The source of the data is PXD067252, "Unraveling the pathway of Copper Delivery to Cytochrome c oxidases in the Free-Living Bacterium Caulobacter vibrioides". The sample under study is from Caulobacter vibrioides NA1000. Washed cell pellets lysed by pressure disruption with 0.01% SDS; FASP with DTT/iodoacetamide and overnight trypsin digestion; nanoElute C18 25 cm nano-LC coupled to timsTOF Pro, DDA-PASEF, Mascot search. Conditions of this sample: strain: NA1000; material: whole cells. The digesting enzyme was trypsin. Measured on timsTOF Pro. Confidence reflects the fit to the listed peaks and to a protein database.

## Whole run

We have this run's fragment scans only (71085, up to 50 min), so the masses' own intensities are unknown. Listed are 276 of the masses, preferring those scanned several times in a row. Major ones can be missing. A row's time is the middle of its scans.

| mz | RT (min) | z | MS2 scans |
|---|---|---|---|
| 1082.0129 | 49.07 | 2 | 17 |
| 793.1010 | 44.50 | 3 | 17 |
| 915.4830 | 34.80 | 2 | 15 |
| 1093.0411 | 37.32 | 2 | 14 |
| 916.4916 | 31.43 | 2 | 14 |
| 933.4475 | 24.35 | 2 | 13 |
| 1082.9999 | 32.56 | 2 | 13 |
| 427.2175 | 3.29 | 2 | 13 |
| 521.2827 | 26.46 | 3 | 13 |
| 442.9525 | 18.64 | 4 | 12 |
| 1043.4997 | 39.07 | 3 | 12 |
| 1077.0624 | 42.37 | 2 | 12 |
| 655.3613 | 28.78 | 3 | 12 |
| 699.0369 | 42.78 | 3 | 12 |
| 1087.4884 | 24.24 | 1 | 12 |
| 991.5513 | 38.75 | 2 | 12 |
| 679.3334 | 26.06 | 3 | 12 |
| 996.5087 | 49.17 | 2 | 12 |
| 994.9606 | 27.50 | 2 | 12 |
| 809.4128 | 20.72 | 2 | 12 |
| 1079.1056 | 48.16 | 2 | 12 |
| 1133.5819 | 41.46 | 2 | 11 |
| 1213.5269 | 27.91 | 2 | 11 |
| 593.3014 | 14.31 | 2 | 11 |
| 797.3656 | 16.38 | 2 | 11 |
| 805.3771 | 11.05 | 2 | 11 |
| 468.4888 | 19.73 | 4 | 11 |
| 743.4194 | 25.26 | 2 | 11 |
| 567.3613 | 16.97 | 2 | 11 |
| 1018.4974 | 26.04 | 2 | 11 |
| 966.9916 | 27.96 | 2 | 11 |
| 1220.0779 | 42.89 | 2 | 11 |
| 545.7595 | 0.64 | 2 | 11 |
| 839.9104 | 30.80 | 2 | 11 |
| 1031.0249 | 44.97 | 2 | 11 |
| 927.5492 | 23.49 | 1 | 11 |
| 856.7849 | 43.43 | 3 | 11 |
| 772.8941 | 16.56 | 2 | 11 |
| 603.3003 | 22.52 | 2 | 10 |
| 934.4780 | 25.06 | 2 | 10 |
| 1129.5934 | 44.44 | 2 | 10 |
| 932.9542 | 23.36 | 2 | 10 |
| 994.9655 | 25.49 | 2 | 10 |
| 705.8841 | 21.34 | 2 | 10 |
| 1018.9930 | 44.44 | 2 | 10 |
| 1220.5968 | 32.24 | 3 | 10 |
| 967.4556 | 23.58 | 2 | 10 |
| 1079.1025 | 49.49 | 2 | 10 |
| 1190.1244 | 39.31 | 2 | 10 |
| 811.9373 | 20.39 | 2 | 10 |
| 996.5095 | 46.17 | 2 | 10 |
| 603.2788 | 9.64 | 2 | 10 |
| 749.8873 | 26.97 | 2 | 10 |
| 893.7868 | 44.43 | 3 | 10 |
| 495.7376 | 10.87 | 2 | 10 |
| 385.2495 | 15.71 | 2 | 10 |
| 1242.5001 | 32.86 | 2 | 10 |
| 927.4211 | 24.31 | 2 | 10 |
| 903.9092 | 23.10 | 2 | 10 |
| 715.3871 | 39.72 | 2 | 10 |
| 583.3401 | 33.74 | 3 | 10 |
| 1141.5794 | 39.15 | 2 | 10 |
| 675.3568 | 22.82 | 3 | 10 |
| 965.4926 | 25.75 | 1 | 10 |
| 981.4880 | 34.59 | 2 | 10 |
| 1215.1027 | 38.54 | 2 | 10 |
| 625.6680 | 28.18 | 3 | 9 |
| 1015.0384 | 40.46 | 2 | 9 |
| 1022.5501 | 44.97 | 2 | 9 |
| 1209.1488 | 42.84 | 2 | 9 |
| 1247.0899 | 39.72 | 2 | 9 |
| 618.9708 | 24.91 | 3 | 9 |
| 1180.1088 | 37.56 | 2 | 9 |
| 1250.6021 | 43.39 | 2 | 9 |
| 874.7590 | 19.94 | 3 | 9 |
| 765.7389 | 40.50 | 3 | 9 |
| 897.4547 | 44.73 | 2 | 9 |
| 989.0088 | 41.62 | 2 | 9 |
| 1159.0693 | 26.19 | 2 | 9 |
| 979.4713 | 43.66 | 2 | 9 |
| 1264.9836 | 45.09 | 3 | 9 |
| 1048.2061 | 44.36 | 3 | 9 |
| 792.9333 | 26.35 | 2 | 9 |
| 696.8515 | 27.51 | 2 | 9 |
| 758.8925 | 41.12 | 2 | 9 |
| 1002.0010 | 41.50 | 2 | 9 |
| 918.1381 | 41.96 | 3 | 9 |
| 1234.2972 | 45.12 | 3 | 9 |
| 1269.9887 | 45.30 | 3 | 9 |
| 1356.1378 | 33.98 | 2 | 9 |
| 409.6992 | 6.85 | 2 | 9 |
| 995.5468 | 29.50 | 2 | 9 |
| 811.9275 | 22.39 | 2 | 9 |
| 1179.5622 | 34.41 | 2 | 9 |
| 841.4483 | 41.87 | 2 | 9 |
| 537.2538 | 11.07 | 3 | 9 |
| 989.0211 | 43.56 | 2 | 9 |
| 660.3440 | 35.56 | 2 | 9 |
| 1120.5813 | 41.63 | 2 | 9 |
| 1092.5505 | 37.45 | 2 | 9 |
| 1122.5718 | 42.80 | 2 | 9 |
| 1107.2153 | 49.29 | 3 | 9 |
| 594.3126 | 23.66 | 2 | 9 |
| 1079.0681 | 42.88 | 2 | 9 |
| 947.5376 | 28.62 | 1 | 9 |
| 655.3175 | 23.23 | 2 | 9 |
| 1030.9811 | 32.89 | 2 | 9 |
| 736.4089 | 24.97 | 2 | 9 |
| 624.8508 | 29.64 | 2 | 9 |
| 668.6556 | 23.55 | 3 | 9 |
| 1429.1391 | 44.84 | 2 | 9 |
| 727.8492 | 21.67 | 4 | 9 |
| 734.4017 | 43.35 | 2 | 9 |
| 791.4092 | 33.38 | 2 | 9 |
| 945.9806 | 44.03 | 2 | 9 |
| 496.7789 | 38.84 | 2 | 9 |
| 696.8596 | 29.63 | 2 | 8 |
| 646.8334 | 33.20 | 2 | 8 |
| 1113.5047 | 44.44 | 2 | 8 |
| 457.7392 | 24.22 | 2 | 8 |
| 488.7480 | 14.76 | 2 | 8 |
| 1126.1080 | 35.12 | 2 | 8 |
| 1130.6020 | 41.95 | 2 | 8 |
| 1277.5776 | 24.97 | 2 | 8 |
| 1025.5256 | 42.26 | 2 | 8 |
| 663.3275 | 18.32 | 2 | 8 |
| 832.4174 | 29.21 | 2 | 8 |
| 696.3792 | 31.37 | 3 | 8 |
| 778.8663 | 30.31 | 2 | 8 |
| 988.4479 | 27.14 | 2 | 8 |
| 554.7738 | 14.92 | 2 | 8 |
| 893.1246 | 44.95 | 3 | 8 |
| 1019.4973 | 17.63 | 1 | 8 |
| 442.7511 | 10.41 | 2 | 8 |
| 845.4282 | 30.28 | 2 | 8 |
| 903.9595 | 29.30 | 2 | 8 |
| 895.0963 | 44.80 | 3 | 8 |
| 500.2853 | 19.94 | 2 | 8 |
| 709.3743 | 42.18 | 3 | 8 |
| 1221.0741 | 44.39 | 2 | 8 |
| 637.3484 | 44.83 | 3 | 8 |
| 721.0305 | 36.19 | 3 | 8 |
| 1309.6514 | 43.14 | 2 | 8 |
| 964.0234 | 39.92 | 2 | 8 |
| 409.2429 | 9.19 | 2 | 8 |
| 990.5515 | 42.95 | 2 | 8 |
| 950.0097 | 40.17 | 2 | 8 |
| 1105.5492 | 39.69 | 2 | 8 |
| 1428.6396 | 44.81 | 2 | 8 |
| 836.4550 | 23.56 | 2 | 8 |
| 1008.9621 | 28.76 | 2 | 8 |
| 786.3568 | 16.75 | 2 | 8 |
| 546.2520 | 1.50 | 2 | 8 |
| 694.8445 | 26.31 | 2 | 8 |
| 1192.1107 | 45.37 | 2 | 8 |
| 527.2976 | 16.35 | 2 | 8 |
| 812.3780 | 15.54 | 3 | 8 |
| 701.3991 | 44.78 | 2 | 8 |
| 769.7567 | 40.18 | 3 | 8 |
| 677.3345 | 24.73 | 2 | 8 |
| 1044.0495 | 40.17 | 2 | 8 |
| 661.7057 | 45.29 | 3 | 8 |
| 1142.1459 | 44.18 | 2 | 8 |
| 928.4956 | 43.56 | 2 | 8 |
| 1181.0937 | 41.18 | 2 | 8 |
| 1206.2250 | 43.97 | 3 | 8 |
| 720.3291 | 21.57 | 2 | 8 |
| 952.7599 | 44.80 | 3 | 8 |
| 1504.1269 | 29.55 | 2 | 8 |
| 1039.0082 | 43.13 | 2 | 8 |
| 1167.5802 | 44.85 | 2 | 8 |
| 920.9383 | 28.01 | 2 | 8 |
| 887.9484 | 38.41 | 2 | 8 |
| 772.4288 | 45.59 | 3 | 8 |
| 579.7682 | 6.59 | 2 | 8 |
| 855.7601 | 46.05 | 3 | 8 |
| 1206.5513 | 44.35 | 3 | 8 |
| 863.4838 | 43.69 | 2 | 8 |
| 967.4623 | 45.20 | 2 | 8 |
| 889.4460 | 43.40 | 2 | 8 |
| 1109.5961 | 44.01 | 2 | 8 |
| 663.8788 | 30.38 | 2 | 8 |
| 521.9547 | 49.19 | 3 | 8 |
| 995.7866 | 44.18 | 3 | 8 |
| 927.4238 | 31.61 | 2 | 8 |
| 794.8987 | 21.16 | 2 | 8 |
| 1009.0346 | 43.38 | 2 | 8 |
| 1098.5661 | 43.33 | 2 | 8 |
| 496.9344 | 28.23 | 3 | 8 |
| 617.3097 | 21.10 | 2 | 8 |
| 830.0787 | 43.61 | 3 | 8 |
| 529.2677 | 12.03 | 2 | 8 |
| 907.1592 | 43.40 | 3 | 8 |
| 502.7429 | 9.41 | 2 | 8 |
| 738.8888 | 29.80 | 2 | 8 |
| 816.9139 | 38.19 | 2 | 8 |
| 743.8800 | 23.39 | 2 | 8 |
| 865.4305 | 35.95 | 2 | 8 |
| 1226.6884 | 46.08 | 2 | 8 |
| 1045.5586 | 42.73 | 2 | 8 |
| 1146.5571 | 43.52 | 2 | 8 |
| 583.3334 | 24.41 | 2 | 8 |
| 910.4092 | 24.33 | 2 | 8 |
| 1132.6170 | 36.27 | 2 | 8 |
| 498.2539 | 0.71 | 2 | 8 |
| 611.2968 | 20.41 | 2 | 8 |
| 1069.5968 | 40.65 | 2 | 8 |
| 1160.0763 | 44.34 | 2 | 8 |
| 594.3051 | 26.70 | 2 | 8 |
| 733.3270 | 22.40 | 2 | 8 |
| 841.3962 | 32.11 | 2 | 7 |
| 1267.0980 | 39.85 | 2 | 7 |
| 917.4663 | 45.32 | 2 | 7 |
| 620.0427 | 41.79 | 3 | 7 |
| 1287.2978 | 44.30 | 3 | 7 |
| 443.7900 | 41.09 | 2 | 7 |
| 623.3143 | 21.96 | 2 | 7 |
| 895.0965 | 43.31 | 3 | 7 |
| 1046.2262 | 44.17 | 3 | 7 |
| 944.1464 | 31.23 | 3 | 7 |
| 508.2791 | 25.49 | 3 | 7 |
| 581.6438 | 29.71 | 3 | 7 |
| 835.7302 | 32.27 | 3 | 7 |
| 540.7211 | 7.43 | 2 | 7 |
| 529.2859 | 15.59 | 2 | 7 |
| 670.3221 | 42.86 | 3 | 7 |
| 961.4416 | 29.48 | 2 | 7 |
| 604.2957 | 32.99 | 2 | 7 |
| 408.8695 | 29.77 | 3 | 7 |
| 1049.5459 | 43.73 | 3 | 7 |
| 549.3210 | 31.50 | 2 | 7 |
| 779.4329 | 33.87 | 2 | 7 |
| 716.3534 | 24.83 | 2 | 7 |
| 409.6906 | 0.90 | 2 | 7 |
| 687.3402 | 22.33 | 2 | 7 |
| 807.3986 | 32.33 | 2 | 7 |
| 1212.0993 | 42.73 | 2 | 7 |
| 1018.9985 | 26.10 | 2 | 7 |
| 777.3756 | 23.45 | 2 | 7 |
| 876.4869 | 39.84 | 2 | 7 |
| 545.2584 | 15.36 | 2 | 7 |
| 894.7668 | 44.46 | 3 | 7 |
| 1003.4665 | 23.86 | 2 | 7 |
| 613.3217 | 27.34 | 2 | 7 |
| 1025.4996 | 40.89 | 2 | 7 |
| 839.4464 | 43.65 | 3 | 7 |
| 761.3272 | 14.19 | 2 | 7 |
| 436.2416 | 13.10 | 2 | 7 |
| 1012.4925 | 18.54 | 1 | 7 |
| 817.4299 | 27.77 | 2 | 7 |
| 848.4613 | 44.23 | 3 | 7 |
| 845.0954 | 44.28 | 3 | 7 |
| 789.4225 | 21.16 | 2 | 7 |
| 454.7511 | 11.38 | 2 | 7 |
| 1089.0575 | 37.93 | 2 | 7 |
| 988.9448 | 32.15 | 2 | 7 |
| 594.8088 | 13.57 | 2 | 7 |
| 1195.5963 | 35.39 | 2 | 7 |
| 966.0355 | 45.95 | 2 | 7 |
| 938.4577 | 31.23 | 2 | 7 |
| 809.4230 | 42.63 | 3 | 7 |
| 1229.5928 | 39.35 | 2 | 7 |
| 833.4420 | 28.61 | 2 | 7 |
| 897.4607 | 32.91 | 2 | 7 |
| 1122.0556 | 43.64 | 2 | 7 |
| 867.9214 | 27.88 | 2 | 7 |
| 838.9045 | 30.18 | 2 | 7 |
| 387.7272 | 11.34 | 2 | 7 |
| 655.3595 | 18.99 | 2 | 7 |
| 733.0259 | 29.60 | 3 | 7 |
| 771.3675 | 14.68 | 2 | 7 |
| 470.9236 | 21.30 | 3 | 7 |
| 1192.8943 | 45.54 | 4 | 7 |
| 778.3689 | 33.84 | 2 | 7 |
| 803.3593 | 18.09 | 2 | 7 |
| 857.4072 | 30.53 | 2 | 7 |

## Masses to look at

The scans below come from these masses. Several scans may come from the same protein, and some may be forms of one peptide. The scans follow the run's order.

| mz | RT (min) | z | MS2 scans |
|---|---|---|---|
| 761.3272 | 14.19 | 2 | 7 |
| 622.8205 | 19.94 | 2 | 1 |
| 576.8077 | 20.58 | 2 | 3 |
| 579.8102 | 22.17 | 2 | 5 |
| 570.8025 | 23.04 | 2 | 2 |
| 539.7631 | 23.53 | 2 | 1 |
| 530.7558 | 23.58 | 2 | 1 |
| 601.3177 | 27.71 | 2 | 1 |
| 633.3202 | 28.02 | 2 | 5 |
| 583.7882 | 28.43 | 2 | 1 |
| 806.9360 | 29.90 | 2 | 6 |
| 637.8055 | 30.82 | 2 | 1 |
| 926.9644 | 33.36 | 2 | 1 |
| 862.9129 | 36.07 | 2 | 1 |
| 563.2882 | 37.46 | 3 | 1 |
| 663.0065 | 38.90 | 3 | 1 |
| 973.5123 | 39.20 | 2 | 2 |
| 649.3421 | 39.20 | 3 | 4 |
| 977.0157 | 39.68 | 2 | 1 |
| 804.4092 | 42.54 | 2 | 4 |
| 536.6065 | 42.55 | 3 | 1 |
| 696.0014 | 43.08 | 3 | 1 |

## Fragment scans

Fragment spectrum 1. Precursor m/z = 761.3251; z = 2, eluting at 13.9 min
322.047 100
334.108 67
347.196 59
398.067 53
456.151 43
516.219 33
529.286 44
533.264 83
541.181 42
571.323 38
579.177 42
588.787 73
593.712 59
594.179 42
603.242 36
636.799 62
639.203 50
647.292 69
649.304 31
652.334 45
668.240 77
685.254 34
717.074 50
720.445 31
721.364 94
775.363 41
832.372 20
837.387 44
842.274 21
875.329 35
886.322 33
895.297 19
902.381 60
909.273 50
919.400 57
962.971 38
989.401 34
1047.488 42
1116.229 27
Peak identities: none
Suggested sequence: no confident match

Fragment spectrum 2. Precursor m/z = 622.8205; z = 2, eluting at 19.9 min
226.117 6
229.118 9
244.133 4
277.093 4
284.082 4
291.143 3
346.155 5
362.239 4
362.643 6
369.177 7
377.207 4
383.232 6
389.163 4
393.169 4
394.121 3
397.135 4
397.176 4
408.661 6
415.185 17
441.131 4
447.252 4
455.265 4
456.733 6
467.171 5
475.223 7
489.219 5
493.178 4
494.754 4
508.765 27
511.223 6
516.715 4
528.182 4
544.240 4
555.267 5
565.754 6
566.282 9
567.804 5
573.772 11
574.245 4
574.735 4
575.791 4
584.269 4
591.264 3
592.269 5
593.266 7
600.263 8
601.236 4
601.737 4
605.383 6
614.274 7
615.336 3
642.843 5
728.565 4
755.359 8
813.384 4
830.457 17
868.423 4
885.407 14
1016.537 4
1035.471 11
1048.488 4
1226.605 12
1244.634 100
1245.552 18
Peak identities:
m/z 377.207: y3
m/z 830.457: y7
m/z 1016.537: y9
m/z 508.765: y9++
m/z 566.282: y10++
m/z 229.118: b2
m/z 415.185: b4
m/z 397.176: b4-H2O
m/z 1244.634: precursor
Suggested sequence: LDADPEKVTEK
Estimated confidence: 40%

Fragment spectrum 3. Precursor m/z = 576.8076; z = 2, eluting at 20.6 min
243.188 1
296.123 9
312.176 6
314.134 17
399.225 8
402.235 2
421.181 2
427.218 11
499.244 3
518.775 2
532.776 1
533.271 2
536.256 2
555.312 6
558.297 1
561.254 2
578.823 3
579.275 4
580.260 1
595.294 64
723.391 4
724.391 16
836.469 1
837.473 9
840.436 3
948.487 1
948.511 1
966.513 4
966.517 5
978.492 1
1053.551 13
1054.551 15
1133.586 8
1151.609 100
Peak identities: none
Suggested sequence: unassigned

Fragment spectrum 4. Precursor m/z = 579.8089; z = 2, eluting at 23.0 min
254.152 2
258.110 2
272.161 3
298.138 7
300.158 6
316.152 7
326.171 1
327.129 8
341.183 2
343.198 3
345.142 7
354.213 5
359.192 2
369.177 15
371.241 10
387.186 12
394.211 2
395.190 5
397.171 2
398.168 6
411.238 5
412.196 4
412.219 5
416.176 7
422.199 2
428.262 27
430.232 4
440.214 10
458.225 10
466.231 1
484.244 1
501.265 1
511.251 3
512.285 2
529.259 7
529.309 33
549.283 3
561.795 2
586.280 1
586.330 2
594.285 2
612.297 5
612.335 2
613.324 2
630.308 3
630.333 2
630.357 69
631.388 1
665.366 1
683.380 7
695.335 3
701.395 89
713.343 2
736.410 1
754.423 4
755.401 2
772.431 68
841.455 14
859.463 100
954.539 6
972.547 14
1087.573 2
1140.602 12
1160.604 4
Peak identities:
m/z 371.241: y3
m/z 428.262: y4
m/z 529.309: y5
m/z 630.357: y6
m/z 701.395: y7
m/z 772.431: y8
m/z 859.463: y9
m/z 430.232: y9++
m/z 972.547: y10
m/z 1087.573: y11
m/z 300.158: b3
m/z 387.186: b4
m/z 458.225: b5
m/z 529.259: b6
m/z 630.308: b7
m/z 354.213: y3-NH3
m/z 411.238: y4-NH3
m/z 512.285: y5-NH3
m/z 613.324: y6-NH3
m/z 683.380: y7-H2O
m/z 754.423: y8-H2O
m/z 755.401: y8-NH3
m/z 841.455: y9-H2O
m/z 954.539: y10-H2O
m/z 369.177: b4-H2O
m/z 440.214: b5-H2O
m/z 511.251: b6-H2O
m/z 612.297: b7-H2O
m/z 713.343: b8-H2O
m/z 272.161: a3
m/z 359.192: a4
m/z 501.265: a6
m/z 254.152: internal GPV
m/z 298.138: internal DIS-H2O
m/z 316.152: internal DIS
m/z 343.198: internal ISAA
Suggested sequence: ADISAATTGPVR
Estimated confidence: 99%

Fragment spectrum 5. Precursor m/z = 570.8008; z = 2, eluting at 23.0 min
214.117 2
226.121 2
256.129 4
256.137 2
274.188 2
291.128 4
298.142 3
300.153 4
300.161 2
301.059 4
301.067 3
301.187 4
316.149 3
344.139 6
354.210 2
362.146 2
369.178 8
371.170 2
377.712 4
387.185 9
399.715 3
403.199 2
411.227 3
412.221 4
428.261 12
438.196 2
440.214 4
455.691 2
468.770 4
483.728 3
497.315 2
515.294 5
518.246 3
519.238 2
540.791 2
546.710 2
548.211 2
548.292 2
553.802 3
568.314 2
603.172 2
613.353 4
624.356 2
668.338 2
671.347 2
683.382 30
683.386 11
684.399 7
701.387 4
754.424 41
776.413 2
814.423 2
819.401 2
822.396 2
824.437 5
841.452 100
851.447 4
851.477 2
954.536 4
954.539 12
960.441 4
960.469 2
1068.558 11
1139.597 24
Peak identities:
m/z 274.188: y2
m/z 428.261: y4
m/z 683.382: y7
m/z 754.424: y8
m/z 377.712: y8++
m/z 841.452: y9
m/z 954.536: y10
m/z 300.153: b3
m/z 387.185: b4
m/z 354.210: y3-NH3
m/z 412.221: y9-H2O++
m/z 468.770: y10-H2O++
m/z 369.178: b4-H2O
m/z 440.214: b5-H2O
m/z 256.129: internal AT(-h2o)T
m/z 298.142: internal DIS-H2O
m/z 316.149: internal DIS
Suggested sequence: ADISAAT(-h2o)TGPVR
Estimated confidence: 45%
Next best: ADISAATT(-h2o)GPVR (prob. 45%)

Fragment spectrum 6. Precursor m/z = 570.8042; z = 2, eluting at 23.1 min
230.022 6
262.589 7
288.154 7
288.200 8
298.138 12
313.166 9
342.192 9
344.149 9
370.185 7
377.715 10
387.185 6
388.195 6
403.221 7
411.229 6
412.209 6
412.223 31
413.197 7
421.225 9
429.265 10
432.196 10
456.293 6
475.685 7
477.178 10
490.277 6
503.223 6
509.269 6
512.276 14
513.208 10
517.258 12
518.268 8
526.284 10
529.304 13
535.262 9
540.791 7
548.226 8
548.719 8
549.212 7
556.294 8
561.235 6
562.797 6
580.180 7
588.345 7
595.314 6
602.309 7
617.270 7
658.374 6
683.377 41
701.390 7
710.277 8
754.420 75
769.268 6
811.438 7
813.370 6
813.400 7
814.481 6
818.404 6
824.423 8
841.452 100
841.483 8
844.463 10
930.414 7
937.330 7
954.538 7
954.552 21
Peak identities:
m/z 529.304: y5
m/z 683.377: y7
m/z 342.192: y7++
m/z 754.420: y8
m/z 377.715: y8++
m/z 841.452: y9
m/z 421.225: y9++
m/z 954.538: y10
m/z 387.185: b4
m/z 411.229: y4-NH3
m/z 512.276: y5-NH3
m/z 595.314: y6-NH3
m/z 824.423: y9-NH3
m/z 412.223: y9-H2O++
m/z 526.284: y11-H2O++
Suggested sequence: ADISAAT(-h2o)TGPVR
Estimated confidence: 35%

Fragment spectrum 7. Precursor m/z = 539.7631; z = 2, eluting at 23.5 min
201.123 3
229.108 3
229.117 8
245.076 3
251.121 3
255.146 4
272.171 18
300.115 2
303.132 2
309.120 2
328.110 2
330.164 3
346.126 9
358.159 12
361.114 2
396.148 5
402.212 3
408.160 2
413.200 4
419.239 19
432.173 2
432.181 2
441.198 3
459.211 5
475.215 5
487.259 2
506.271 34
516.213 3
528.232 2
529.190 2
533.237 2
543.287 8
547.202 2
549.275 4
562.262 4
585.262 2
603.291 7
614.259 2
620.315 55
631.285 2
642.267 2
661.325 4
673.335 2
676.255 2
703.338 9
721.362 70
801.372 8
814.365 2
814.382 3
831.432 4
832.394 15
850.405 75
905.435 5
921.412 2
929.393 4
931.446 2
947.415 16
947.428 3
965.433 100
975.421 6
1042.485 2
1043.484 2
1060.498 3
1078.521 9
Peak identities:
m/z 272.171: y2
m/z 419.239: y3
m/z 506.271: y4
m/z 620.315: y5
m/z 721.362: y6
m/z 850.405: y7
m/z 965.433: y8
m/z 229.117: b2
m/z 358.159: b3
m/z 459.211: b4
m/z 255.146: y2-NH3
m/z 402.212: y3-NH3
m/z 603.291: y5-NH3
m/z 832.394: y7-H2O
m/z 947.428: y8-H2O
m/z 441.198: b4-H2O
m/z 642.267: b6-H2O
m/z 201.123: a2
m/z 330.164: a3
m/z 1078.521: precursor
m/z 245.076: internal DE
m/z 303.132: internal TNS
m/z 346.126: internal DET
m/z 432.173: internal ETNS
Suggested sequence: IDETNSFPR
Estimated confidence: 99%

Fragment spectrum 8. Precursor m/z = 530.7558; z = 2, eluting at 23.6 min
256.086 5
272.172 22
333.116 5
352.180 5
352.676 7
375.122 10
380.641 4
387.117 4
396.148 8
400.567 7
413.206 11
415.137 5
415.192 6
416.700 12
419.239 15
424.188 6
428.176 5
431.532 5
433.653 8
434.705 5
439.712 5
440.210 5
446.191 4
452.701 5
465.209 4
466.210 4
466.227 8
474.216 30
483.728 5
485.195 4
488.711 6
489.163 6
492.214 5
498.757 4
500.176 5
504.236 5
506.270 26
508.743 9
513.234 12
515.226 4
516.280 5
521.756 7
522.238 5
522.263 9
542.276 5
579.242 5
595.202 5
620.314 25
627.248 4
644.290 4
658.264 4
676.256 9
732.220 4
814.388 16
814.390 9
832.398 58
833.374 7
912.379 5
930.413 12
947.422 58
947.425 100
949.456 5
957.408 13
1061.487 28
Compared with scan 7, the neutral mass is about 18.01 Da lighter. The peaks in common include scan 7's y2, y3, y4 and y5. Shifted by that mass: that scan's y7 to 832.398, y8 to 947.422.
Peak identities:
m/z 272.172: y2
m/z 419.239: y3
m/z 506.270: y4
m/z 620.314: y5
m/z 352.180: y6++
m/z 832.398: y7
m/z 416.700: y7++
m/z 947.422: y8
m/z 474.216: y8++
m/z 814.388: y7-H2O
m/z 465.209: y8-H2O++
m/z 521.756: precursor-H2O++
m/z 522.238: precursor-NH3++
m/z 522.263: precursor-H2O++ 13C
Suggested sequence: IDET(-h2o)NSFPR
Estimated confidence: 70%
Next best: IDE(-h2o)TNSFPR (prob. 15%)

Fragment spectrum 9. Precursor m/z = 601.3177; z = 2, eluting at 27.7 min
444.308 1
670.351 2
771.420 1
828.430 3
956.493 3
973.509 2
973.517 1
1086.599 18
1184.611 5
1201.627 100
Peak identities:
m/z 444.308: y3
m/z 973.517: y9
m/z 1086.599: y10
m/z 670.351: y5-NH3
m/z 771.420: y6-NH3
m/z 828.430: y7-NH3
m/z 956.493: y9-NH3
m/z 1201.627: precursor
Suggested sequence: DIGAGTNEIRR
Estimated confidence: 90%

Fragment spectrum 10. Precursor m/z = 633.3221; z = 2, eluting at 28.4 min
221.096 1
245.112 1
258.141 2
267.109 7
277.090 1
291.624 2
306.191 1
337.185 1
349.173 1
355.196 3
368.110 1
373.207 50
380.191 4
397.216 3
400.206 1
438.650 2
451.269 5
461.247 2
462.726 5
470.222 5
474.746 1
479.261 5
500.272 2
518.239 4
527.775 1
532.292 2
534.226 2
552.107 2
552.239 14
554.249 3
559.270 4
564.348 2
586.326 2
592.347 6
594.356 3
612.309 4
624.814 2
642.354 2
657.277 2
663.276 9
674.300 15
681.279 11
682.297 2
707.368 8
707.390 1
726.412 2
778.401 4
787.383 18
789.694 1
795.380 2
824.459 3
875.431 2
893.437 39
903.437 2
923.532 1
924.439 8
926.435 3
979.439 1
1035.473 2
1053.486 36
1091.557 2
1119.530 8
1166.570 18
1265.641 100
Peak identities:
m/z 373.207: y3
m/z 559.270: y5
m/z 674.300: y6
m/z 787.383: y7
m/z 924.439: y8
m/z 462.726: y8++
m/z 1053.486: y9
m/z 1166.570: y10
m/z 479.261: b4
m/z 592.347: b5
m/z 707.368: b6
m/z 778.401: b7
m/z 893.437: b8
m/z 1119.530: b10
m/z 258.141: y2-H2O
m/z 355.196: y3-H2O
m/z 470.222: y4-H2O
m/z 657.277: y6-NH3
m/z 1035.473: y9-H2O
m/z 518.239: y9-H2O++
m/z 461.247: b4-H2O
m/z 875.431: b8-H2O
m/z 451.269: a4
m/z 564.348: a5
m/z 624.814: precursor-NH3++
m/z 1265.641: precursor
m/z 267.109: internal EH
m/z 380.191: internal IEH
Suggested sequence: VIEHLDADPEK
Estimated confidence: 99%

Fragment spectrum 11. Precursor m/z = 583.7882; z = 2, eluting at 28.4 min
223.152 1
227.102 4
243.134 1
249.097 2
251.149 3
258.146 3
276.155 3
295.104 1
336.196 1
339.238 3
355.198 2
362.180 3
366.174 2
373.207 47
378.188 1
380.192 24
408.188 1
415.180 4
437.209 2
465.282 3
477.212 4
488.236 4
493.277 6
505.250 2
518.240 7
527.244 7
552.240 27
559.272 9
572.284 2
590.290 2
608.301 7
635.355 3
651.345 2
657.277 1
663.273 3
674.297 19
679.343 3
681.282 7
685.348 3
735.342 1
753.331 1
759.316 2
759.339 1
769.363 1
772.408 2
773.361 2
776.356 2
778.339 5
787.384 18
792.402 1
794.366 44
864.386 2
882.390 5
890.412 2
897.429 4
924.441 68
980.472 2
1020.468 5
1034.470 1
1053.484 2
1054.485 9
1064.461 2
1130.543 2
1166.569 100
Against scan 10, this peptide measures about 99.07 Da lighter. Recurring here: that scan's y3, y5, y6, y7, y8 and y9. Moved by the same mass: scan 10's b4 to 380.192 (b3 here), b5 to 493.277 (b4 here), b6 to 608.301 (b5 here), b7 to 679.343 (b6 here), b8 to 794.366 (b7 here).
Peak identities:
m/z 276.155: y2
m/z 373.207: y3
m/z 488.236: y4
m/z 559.272: y5
m/z 674.297: y6
m/z 787.384: y7
m/z 924.441: y8
m/z 1053.484: y9
m/z 527.244: y9++
m/z 243.134: b2
m/z 380.192: b3
m/z 493.277: b4
m/z 608.301: b5
m/z 679.343: b6
m/z 794.366: b7
m/z 1020.468: b9
m/z 258.146: y2-H2O
m/z 355.198: y3-H2O
m/z 657.277: y6-NH3
m/z 518.240: y9-H2O++
m/z 362.180: b3-H2O
m/z 590.290: b5-H2O
m/z 776.356: b7-H2O
m/z 437.209: b8-H2O++
m/z 465.282: a4
m/z 651.345: a6
m/z 1166.569: precursor
m/z 227.102: internal PE
m/z 251.149: internal HL
m/z 415.180: internal LDAD
Suggested sequence: IEHLDADPEK
Estimated confidence: 99%

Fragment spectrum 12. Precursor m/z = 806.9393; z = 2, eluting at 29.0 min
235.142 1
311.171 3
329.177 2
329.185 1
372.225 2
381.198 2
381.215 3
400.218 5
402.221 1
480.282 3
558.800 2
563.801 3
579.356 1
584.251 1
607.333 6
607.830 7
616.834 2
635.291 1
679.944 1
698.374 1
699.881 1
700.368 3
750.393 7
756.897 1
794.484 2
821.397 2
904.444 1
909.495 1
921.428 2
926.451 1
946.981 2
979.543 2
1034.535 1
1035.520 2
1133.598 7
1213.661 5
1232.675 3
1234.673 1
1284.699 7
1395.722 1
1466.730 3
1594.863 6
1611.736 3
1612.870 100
Peak identities:
m/z 381.215: y3
m/z 480.282: y4
m/z 579.356: y5
m/z 979.543: y9
m/z 558.800: y10++
m/z 1213.661: y11
m/z 607.333: y11++
m/z 1284.699: y12
m/z 699.881: y13++
m/z 750.393: y14++
m/z 329.185: b3
m/z 400.218: b4
m/z 921.428: b9
m/z 1034.535: b10
m/z 1133.598: b11
m/z 1232.675: b12
m/z 616.834: b12++
m/z 1395.722: b13
m/z 698.374: b13++
m/z 311.171: b3-H2O
m/z 607.830: b12-H2O++
m/z 372.225: a4
m/z 1612.870: precursor
Suggested sequence: ITNAPHADTLVVYAK
Estimated confidence: 99%

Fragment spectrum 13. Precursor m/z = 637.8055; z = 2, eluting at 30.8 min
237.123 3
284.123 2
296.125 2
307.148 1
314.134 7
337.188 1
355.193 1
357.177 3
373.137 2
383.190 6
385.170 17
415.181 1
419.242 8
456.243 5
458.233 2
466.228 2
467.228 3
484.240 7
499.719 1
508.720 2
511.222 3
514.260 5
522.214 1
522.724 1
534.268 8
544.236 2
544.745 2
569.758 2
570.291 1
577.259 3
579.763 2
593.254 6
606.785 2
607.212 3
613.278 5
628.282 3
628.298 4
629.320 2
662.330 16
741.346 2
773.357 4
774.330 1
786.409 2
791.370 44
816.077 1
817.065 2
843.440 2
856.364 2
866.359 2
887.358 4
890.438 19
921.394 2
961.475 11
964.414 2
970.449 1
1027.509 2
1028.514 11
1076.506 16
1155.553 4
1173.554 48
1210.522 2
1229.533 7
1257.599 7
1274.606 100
Peak identities:
m/z 419.242: y3
m/z 534.268: y4
m/z 662.330: y5
m/z 791.370: y6
m/z 890.438: y7
m/z 961.475: y8
m/z 1076.506: y9
m/z 1173.554: y10
m/z 314.134: b3
m/z 385.170: b4
m/z 484.240: b5
m/z 613.278: b6
m/z 741.346: b7
m/z 856.364: b8
m/z 773.357: y6-H2O
m/z 1155.553: y10-H2O
m/z 296.125: b3-H2O
m/z 466.228: b5-H2O
m/z 357.177: a4
m/z 456.243: a5
m/z 1274.606: precursor
m/z 284.123: internal PDA
m/z 373.137: internal EQD
m/z 383.190: internal PDAV
m/z 415.181: internal DAVE
Suggested sequence: TPDAVEQDLMR
Estimated confidence: 99%

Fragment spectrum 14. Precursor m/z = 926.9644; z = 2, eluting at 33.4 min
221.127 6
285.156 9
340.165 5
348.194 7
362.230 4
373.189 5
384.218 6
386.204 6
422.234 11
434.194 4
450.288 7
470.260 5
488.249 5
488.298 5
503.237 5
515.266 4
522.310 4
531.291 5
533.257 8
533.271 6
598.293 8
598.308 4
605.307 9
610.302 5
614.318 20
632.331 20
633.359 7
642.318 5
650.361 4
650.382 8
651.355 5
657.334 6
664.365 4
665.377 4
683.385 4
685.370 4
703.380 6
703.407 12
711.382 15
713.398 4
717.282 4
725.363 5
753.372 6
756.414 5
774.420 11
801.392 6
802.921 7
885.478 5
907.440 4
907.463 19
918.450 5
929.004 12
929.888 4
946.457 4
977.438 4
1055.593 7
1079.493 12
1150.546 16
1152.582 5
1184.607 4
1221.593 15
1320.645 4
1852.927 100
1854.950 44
Peak identities:
m/z 450.288: y3
m/z 650.361: y5
m/z 907.463: y8
m/z 1079.493: y10
m/z 1150.546: y11
m/z 1221.593: y12
m/z 1320.645: y13
m/z 753.372: y15++
m/z 348.194: b3
m/z 533.271: b5
m/z 632.331: b6
m/z 703.380: b7
m/z 774.420: b8
m/z 946.457: b10
m/z 503.237: y9-NH3++
m/z 515.266: b5-H2O
m/z 614.318: b6-H2O
m/z 685.370: b7-H2O
m/z 756.414: b8-H2O
m/z 221.127: a2
m/z 918.450: precursor-NH3++
m/z 1852.927: precursor
m/z 285.156: internal VGQ
Suggested sequence: TFVGQVAAGDAADEAFRK
Estimated confidence: 90%

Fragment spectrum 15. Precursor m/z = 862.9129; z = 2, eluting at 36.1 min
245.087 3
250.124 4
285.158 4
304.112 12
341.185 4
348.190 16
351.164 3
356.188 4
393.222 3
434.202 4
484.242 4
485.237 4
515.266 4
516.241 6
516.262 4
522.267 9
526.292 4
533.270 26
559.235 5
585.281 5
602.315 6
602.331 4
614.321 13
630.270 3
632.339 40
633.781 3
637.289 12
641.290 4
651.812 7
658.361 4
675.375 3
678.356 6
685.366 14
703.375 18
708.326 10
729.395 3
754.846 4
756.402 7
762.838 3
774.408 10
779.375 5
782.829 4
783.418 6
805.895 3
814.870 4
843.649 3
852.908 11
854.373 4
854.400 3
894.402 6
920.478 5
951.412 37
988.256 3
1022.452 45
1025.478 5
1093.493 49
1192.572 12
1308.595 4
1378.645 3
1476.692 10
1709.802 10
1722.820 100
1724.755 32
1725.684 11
Compared with scan 14, this peptide measures about 128.10 Da lighter. Recurring here: scan 14's b3, b5, b6, b7 and b8. Moved by the same mass: that scan's y5 to 522.267 (y4 here), y8 to 779.375 (y7 here), y10 to 951.412 (y9 here), y11 to 1022.452 (y10 here), y12 to 1093.493 (y11 here).
Peak identities:
m/z 393.222: y3
m/z 522.267: y4
m/z 637.289: y5
m/z 708.326: y6
m/z 779.375: y7
m/z 894.402: y8
m/z 951.412: y9
m/z 1022.452: y10
m/z 1093.493: y11
m/z 1192.572: y12
m/z 1476.692: y15
m/z 348.190: b3
m/z 533.270: b5
m/z 632.339: b6
m/z 703.375: b7
m/z 774.408: b8
m/z 651.812: y13-H2O++
m/z 515.266: b5-H2O
m/z 516.241: b5-NH3
m/z 614.321: b6-H2O
m/z 685.366: b7-H2O
m/z 756.402: b8-H2O
m/z 854.400: precursor-NH3++
Suggested sequence: TFVGQVAAGDAADEAFR
Estimated confidence: 99%

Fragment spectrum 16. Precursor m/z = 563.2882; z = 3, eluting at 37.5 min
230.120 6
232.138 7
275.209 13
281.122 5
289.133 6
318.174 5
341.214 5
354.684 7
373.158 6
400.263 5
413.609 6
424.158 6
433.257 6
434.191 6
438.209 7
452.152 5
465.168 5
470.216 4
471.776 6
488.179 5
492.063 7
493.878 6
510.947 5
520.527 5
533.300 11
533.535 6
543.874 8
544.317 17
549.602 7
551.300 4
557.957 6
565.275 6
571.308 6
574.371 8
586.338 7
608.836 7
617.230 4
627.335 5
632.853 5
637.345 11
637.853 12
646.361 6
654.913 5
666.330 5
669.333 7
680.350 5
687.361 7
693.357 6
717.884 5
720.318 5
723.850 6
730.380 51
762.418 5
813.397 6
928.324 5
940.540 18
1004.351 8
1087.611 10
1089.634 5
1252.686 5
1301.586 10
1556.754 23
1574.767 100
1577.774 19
Peak identities:
m/z 275.209: y2
m/z 574.371: y4
m/z 940.540: y7
m/z 1087.611: y8
m/z 544.317: y8++
m/z 637.345: y9++
m/z 730.380: y11++
m/z 1574.767: y12
m/z 693.357: y10-NH3++
m/z 1556.754: y12-H2O
m/z 488.179: internal DGEW
m/z 637.853: y9++ 13C
Suggested sequence: IDGEWFTHQWLKK
Estimated confidence: 99%

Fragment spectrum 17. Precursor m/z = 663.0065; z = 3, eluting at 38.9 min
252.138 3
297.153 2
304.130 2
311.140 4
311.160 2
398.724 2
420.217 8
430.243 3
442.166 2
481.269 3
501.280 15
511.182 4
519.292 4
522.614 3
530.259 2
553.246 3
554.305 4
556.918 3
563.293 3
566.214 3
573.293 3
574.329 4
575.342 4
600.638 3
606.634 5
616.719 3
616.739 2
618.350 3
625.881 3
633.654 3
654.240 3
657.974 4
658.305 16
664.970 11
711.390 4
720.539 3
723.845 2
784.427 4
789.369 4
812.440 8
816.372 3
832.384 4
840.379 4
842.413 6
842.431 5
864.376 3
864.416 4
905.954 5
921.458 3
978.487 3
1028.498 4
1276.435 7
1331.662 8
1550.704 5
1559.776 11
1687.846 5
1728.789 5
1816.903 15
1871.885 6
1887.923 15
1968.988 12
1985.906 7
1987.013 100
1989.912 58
Peak identities:
m/z 574.329: y4
m/z 711.390: y5
m/z 812.440: y6
m/z 573.293: y8++
m/z 1331.662: y10
m/z 723.845: y11++
m/z 1559.776: y12
m/z 1687.846: y13
m/z 563.293: y13+++
m/z 1816.903: y14
m/z 1887.923: y15
m/z 842.431: b8
m/z 1028.498: b9
m/z 864.416: b14++
m/z 1987.013: precursor
Suggested sequence: VAEKIDGEWFTHQWLK
Estimated confidence: 99%

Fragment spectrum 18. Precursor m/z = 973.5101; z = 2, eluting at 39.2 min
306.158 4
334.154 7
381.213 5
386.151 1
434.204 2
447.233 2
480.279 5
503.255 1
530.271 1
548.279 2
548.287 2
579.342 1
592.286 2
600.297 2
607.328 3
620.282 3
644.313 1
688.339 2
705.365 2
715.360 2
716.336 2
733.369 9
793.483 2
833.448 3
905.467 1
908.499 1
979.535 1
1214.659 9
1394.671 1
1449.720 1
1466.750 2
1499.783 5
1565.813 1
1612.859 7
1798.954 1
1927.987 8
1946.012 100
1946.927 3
Against scan 12, the neutral mass is about 333.14 Da heavier. Shared peaks include that scan's y3, y4, y5, y9 and y11++. Shifted by that mass: that scan's b4 to 733.369 (b6 here), b11 to 1466.750 (b13 here), b12 to 1565.813 (b14 here).
Peak identities:
m/z 381.213: y3
m/z 480.279: y4
m/z 579.342: y5
m/z 793.483: y7
m/z 908.499: y8
m/z 979.535: y9
m/z 607.328: y11++
m/z 1499.783: y14
m/z 1612.859: y15
m/z 1798.954: y16
m/z 334.154: b2
m/z 447.233: b3
m/z 548.287: b4
m/z 733.369: b6
m/z 1466.750: b13
m/z 1565.813: b14
m/z 530.271: b4-H2O
m/z 644.313: b5-H2O
m/z 715.360: b6-H2O
m/z 716.336: b6-NH3
m/z 1449.720: b13-NH3
m/z 306.158: a2
m/z 1946.012: precursor
Suggested sequence: FWITNAPHADTLVVYAK
Estimated confidence: 99%

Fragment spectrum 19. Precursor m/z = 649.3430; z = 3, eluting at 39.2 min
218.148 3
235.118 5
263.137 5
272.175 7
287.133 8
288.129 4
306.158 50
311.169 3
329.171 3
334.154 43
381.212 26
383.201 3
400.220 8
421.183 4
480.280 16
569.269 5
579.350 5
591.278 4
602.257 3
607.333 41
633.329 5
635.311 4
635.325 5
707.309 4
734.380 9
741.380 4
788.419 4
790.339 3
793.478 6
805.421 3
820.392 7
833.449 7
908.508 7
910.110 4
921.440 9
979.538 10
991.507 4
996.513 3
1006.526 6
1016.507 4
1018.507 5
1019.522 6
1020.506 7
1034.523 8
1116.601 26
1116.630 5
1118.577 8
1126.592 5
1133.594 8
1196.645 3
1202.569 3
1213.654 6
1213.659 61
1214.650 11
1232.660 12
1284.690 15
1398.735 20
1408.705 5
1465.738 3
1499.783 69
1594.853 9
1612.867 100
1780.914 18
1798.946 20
The same neutral mass as scan 18, at another charge and at about the same time. Shared peaks include that scan's y5, y7, y8, y9, y11++, y14, y15 and y16.
Peak identities:
m/z 218.148: y2
m/z 381.212: y3
m/z 480.280: y4
m/z 579.350: y5
m/z 793.478: y7
m/z 908.508: y8
m/z 979.538: y9
m/z 1116.601: y10
m/z 1213.659: y11
m/z 607.333: y11++
m/z 1284.690: y12
m/z 1398.735: y13
m/z 1499.783: y14
m/z 1612.867: y15
m/z 1798.946: y16
m/z 334.154: b2
m/z 1594.853: y15-H2O
m/z 1020.506: b9-H2O
m/z 306.158: a2
m/z 235.118: internal PH
m/z 263.137: internal VY
m/z 287.133: internal TNA
m/z 400.220: internal ITNA
m/z 421.183: internal PHAD
m/z 635.311: internal PHADTL
Suggested sequence: FWITNAPHADTLVVYAK
Estimated confidence: 99%

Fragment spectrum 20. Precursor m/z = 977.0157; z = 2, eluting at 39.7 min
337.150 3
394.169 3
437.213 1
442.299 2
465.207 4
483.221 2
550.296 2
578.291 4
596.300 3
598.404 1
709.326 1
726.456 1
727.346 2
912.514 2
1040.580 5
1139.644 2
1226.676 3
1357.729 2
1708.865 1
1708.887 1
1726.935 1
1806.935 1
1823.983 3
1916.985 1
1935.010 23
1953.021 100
Peak identities: none
Suggested sequence: unknown

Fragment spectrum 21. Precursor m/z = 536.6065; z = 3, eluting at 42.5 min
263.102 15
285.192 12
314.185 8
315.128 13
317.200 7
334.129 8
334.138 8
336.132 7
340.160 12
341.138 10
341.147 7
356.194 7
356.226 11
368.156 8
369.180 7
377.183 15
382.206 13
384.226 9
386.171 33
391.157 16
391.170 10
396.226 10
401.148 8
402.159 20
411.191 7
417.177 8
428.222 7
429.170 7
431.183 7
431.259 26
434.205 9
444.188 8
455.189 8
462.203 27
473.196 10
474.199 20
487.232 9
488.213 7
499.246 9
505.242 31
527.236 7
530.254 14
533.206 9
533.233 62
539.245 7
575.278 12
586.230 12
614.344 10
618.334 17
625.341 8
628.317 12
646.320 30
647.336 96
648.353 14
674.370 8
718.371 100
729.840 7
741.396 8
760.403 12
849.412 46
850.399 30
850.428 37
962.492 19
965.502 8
Peak identities:
m/z 431.259: y4
m/z 647.336: y6
m/z 718.371: y7
m/z 849.412: y8
m/z 962.492: y9
m/z 263.102: b2
m/z 334.138: b3
m/z 462.203: b5
m/z 533.233: b6
m/z 646.320: b7
m/z 444.188: b5-H2O
m/z 628.317: b7-H2O
m/z 741.396: b8-H2O
m/z 434.205: a5
m/z 505.242: a6
m/z 315.128: internal ENA
m/z 402.159: internal ASEN
Suggested sequence: FDAAGAILMASENAVK
Estimated confidence: 99%

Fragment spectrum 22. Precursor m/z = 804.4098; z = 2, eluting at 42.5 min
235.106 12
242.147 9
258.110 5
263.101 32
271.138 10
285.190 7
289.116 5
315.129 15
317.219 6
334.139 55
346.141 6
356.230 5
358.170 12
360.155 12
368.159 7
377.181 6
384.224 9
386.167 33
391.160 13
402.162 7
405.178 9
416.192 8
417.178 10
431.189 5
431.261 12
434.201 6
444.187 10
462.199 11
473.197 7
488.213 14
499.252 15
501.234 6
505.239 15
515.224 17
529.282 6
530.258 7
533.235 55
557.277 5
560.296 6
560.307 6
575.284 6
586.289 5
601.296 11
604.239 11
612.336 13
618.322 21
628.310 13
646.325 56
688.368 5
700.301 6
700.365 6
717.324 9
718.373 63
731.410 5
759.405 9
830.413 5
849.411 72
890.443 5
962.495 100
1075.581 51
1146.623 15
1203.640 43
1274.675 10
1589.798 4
Same neutral mass as scan 21, at another charge and at about the same time. Recurring here: that scan's b3, b5, b6, b7, y4, y7, y8 and y9.
Peak identities:
m/z 317.219: y3
m/z 431.261: y4
m/z 560.307: y5
m/z 718.373: y7
m/z 849.411: y8
m/z 962.495: y9
m/z 1075.581: y10
m/z 1146.623: y11
m/z 1203.640: y12
m/z 1274.675: y13
m/z 263.101: b2
m/z 334.139: b3
m/z 405.178: b4
m/z 462.199: b5
m/z 533.235: b6
m/z 646.325: b7
m/z 759.405: b8
m/z 890.443: b9
m/z 700.365: y7-H2O
m/z 529.282: y10-H2O++
m/z 444.187: b5-H2O
m/z 515.224: b6-H2O
m/z 628.310: b7-H2O
m/z 235.106: a2
m/z 377.181: a4
m/z 434.201: a5
m/z 505.239: a6
m/z 618.322: a7
m/z 731.410: a8
m/z 258.110: internal DAA
m/z 271.138: internal AAGA
m/z 315.129: internal ENA
m/z 402.162: internal ASEN
Suggested sequence: FDAAGAILMASENAVK
Estimated confidence: 99%

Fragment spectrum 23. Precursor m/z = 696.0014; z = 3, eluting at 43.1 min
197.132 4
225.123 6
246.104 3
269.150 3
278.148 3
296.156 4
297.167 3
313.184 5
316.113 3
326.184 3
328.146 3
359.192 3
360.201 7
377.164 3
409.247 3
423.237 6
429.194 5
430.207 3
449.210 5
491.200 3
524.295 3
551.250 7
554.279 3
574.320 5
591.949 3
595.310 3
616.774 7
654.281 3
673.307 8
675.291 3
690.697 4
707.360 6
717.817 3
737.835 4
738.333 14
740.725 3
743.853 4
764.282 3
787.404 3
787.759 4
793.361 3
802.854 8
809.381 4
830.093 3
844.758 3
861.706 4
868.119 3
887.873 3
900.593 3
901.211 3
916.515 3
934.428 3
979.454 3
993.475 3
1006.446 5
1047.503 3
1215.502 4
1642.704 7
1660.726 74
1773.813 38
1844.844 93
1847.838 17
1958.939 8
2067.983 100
Peak identities:
m/z 423.237: y3
m/z 551.250: y8++
m/z 616.774: y9++
m/z 673.307: y10++
m/z 737.835: y11++
m/z 1660.726: y13
m/z 1773.813: y14
m/z 1844.844: y15
m/z 979.454: y16++
m/z 313.184: b3
m/z 1215.502: y9-NH3
m/z 793.361: y12-H2O++
m/z 1642.704: y13-H2O
m/z 225.123: b2-NH3
m/z 296.156: b3-NH3
m/z 409.247: b4-NH3
m/z 595.310: b6-NH3
m/z 316.113: internal GEE
m/z 429.194: internal LGEE
m/z 449.210: internal EYR
Suggested sequence: QIALGEEIMDEYRDTFR
Estimated confidence: 99%

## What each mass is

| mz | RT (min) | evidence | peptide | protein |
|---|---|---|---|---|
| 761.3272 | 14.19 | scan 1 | unassigned | - |
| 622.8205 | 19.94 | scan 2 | LDADPEKVTEK (only a guess) | acpP, if the peptide is right |
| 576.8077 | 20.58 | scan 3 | unassigned | - |
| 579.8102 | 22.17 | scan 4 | ADISAATTGPVR | dapD |
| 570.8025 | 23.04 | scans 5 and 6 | ADISAAT(-h2o)TGPVR (site uncertain) | dapD |
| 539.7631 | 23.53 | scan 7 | IDETNSFPR | Isovaleryl-CoA dehydrogenase, mitochondrial (A0A0H3C9D3) |
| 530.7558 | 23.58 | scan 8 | IDET(-h2o)NSFPR (site uncertain) | Isovaleryl-CoA dehydrogenase, mitochondrial (A0A0H3C9D3) |
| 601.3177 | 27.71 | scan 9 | DIGAGTNEIRR | Isovaleryl-CoA dehydrogenase, mitochondrial (A0A0H3C9D3) |
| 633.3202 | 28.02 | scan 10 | VIEHLDADPEK | acpP |
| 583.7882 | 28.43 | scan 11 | IEHLDADPEK | acpP |
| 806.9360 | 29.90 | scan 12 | ITNAPHADTLVVYAK | Isovaleryl-CoA dehydrogenase, mitochondrial (A0A0H3C9D3) |
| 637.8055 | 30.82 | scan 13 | TPDAVEQDLMR | nth |
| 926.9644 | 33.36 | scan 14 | TFVGQVAAGDAADEAFRK | Secreted protein (A0A0H3C573) |
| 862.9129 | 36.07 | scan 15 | TFVGQVAAGDAADEAFR | Secreted protein (A0A0H3C573) |
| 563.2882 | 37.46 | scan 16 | IDGEWFTHQWLKK | dapD |
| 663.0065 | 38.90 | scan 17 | VAEKIDGEWFTHQWLK | dapD |
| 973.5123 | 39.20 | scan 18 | FWITNAPHADTLVVYAK | Isovaleryl-CoA dehydrogenase, mitochondrial (A0A0H3C9D3) |
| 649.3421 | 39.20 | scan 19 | FWITNAPHADTLVVYAK | Isovaleryl-CoA dehydrogenase, mitochondrial (A0A0H3C9D3) |
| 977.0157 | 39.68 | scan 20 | unassigned | - |
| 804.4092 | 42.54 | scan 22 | FDAAGAILMASENAVK | Isovaleryl-CoA dehydrogenase, mitochondrial (A0A0H3C9D3) |
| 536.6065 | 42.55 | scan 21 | FDAAGAILMASENAVK | Isovaleryl-CoA dehydrogenase, mitochondrial (A0A0H3C9D3) |
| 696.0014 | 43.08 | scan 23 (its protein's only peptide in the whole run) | QIALGEEIMDEYRDTFR | phd (rests on one peptide) |

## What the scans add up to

- Scans 4, 5, 16 and 17: 3 peptides of 2,3,4,5-tetrahydropyridine-2,6-dicarboxylate N-succinyltransferase (dapD, Q9ABE7). These scans cover residues 16-27 and 44-60 of its 276 residues. Scan 6 may belong here too.
- Scans 7, 8, 9, 12, 18, 19, 21 and 22: 5 peptides of Isovaleryl-CoA dehydrogenase, mitochondrial (CCNA_02254, A0A0H3C9D3). These scans cover residues 39-47, 163-179, 320-335 and 366-376 of its 386 residues.
- Scans 10 and 11: 2 peptides of Acyl carrier protein (acpP, B8GVP4). These scans cover residues 12-22 of its 78 residues. Scan 2 may belong here too.
- Scans 14 and 15: 2 peptides of Secreted protein (CCNA_00391, A0A0H3C573). These scans cover residues 38-55 of its 185 residues.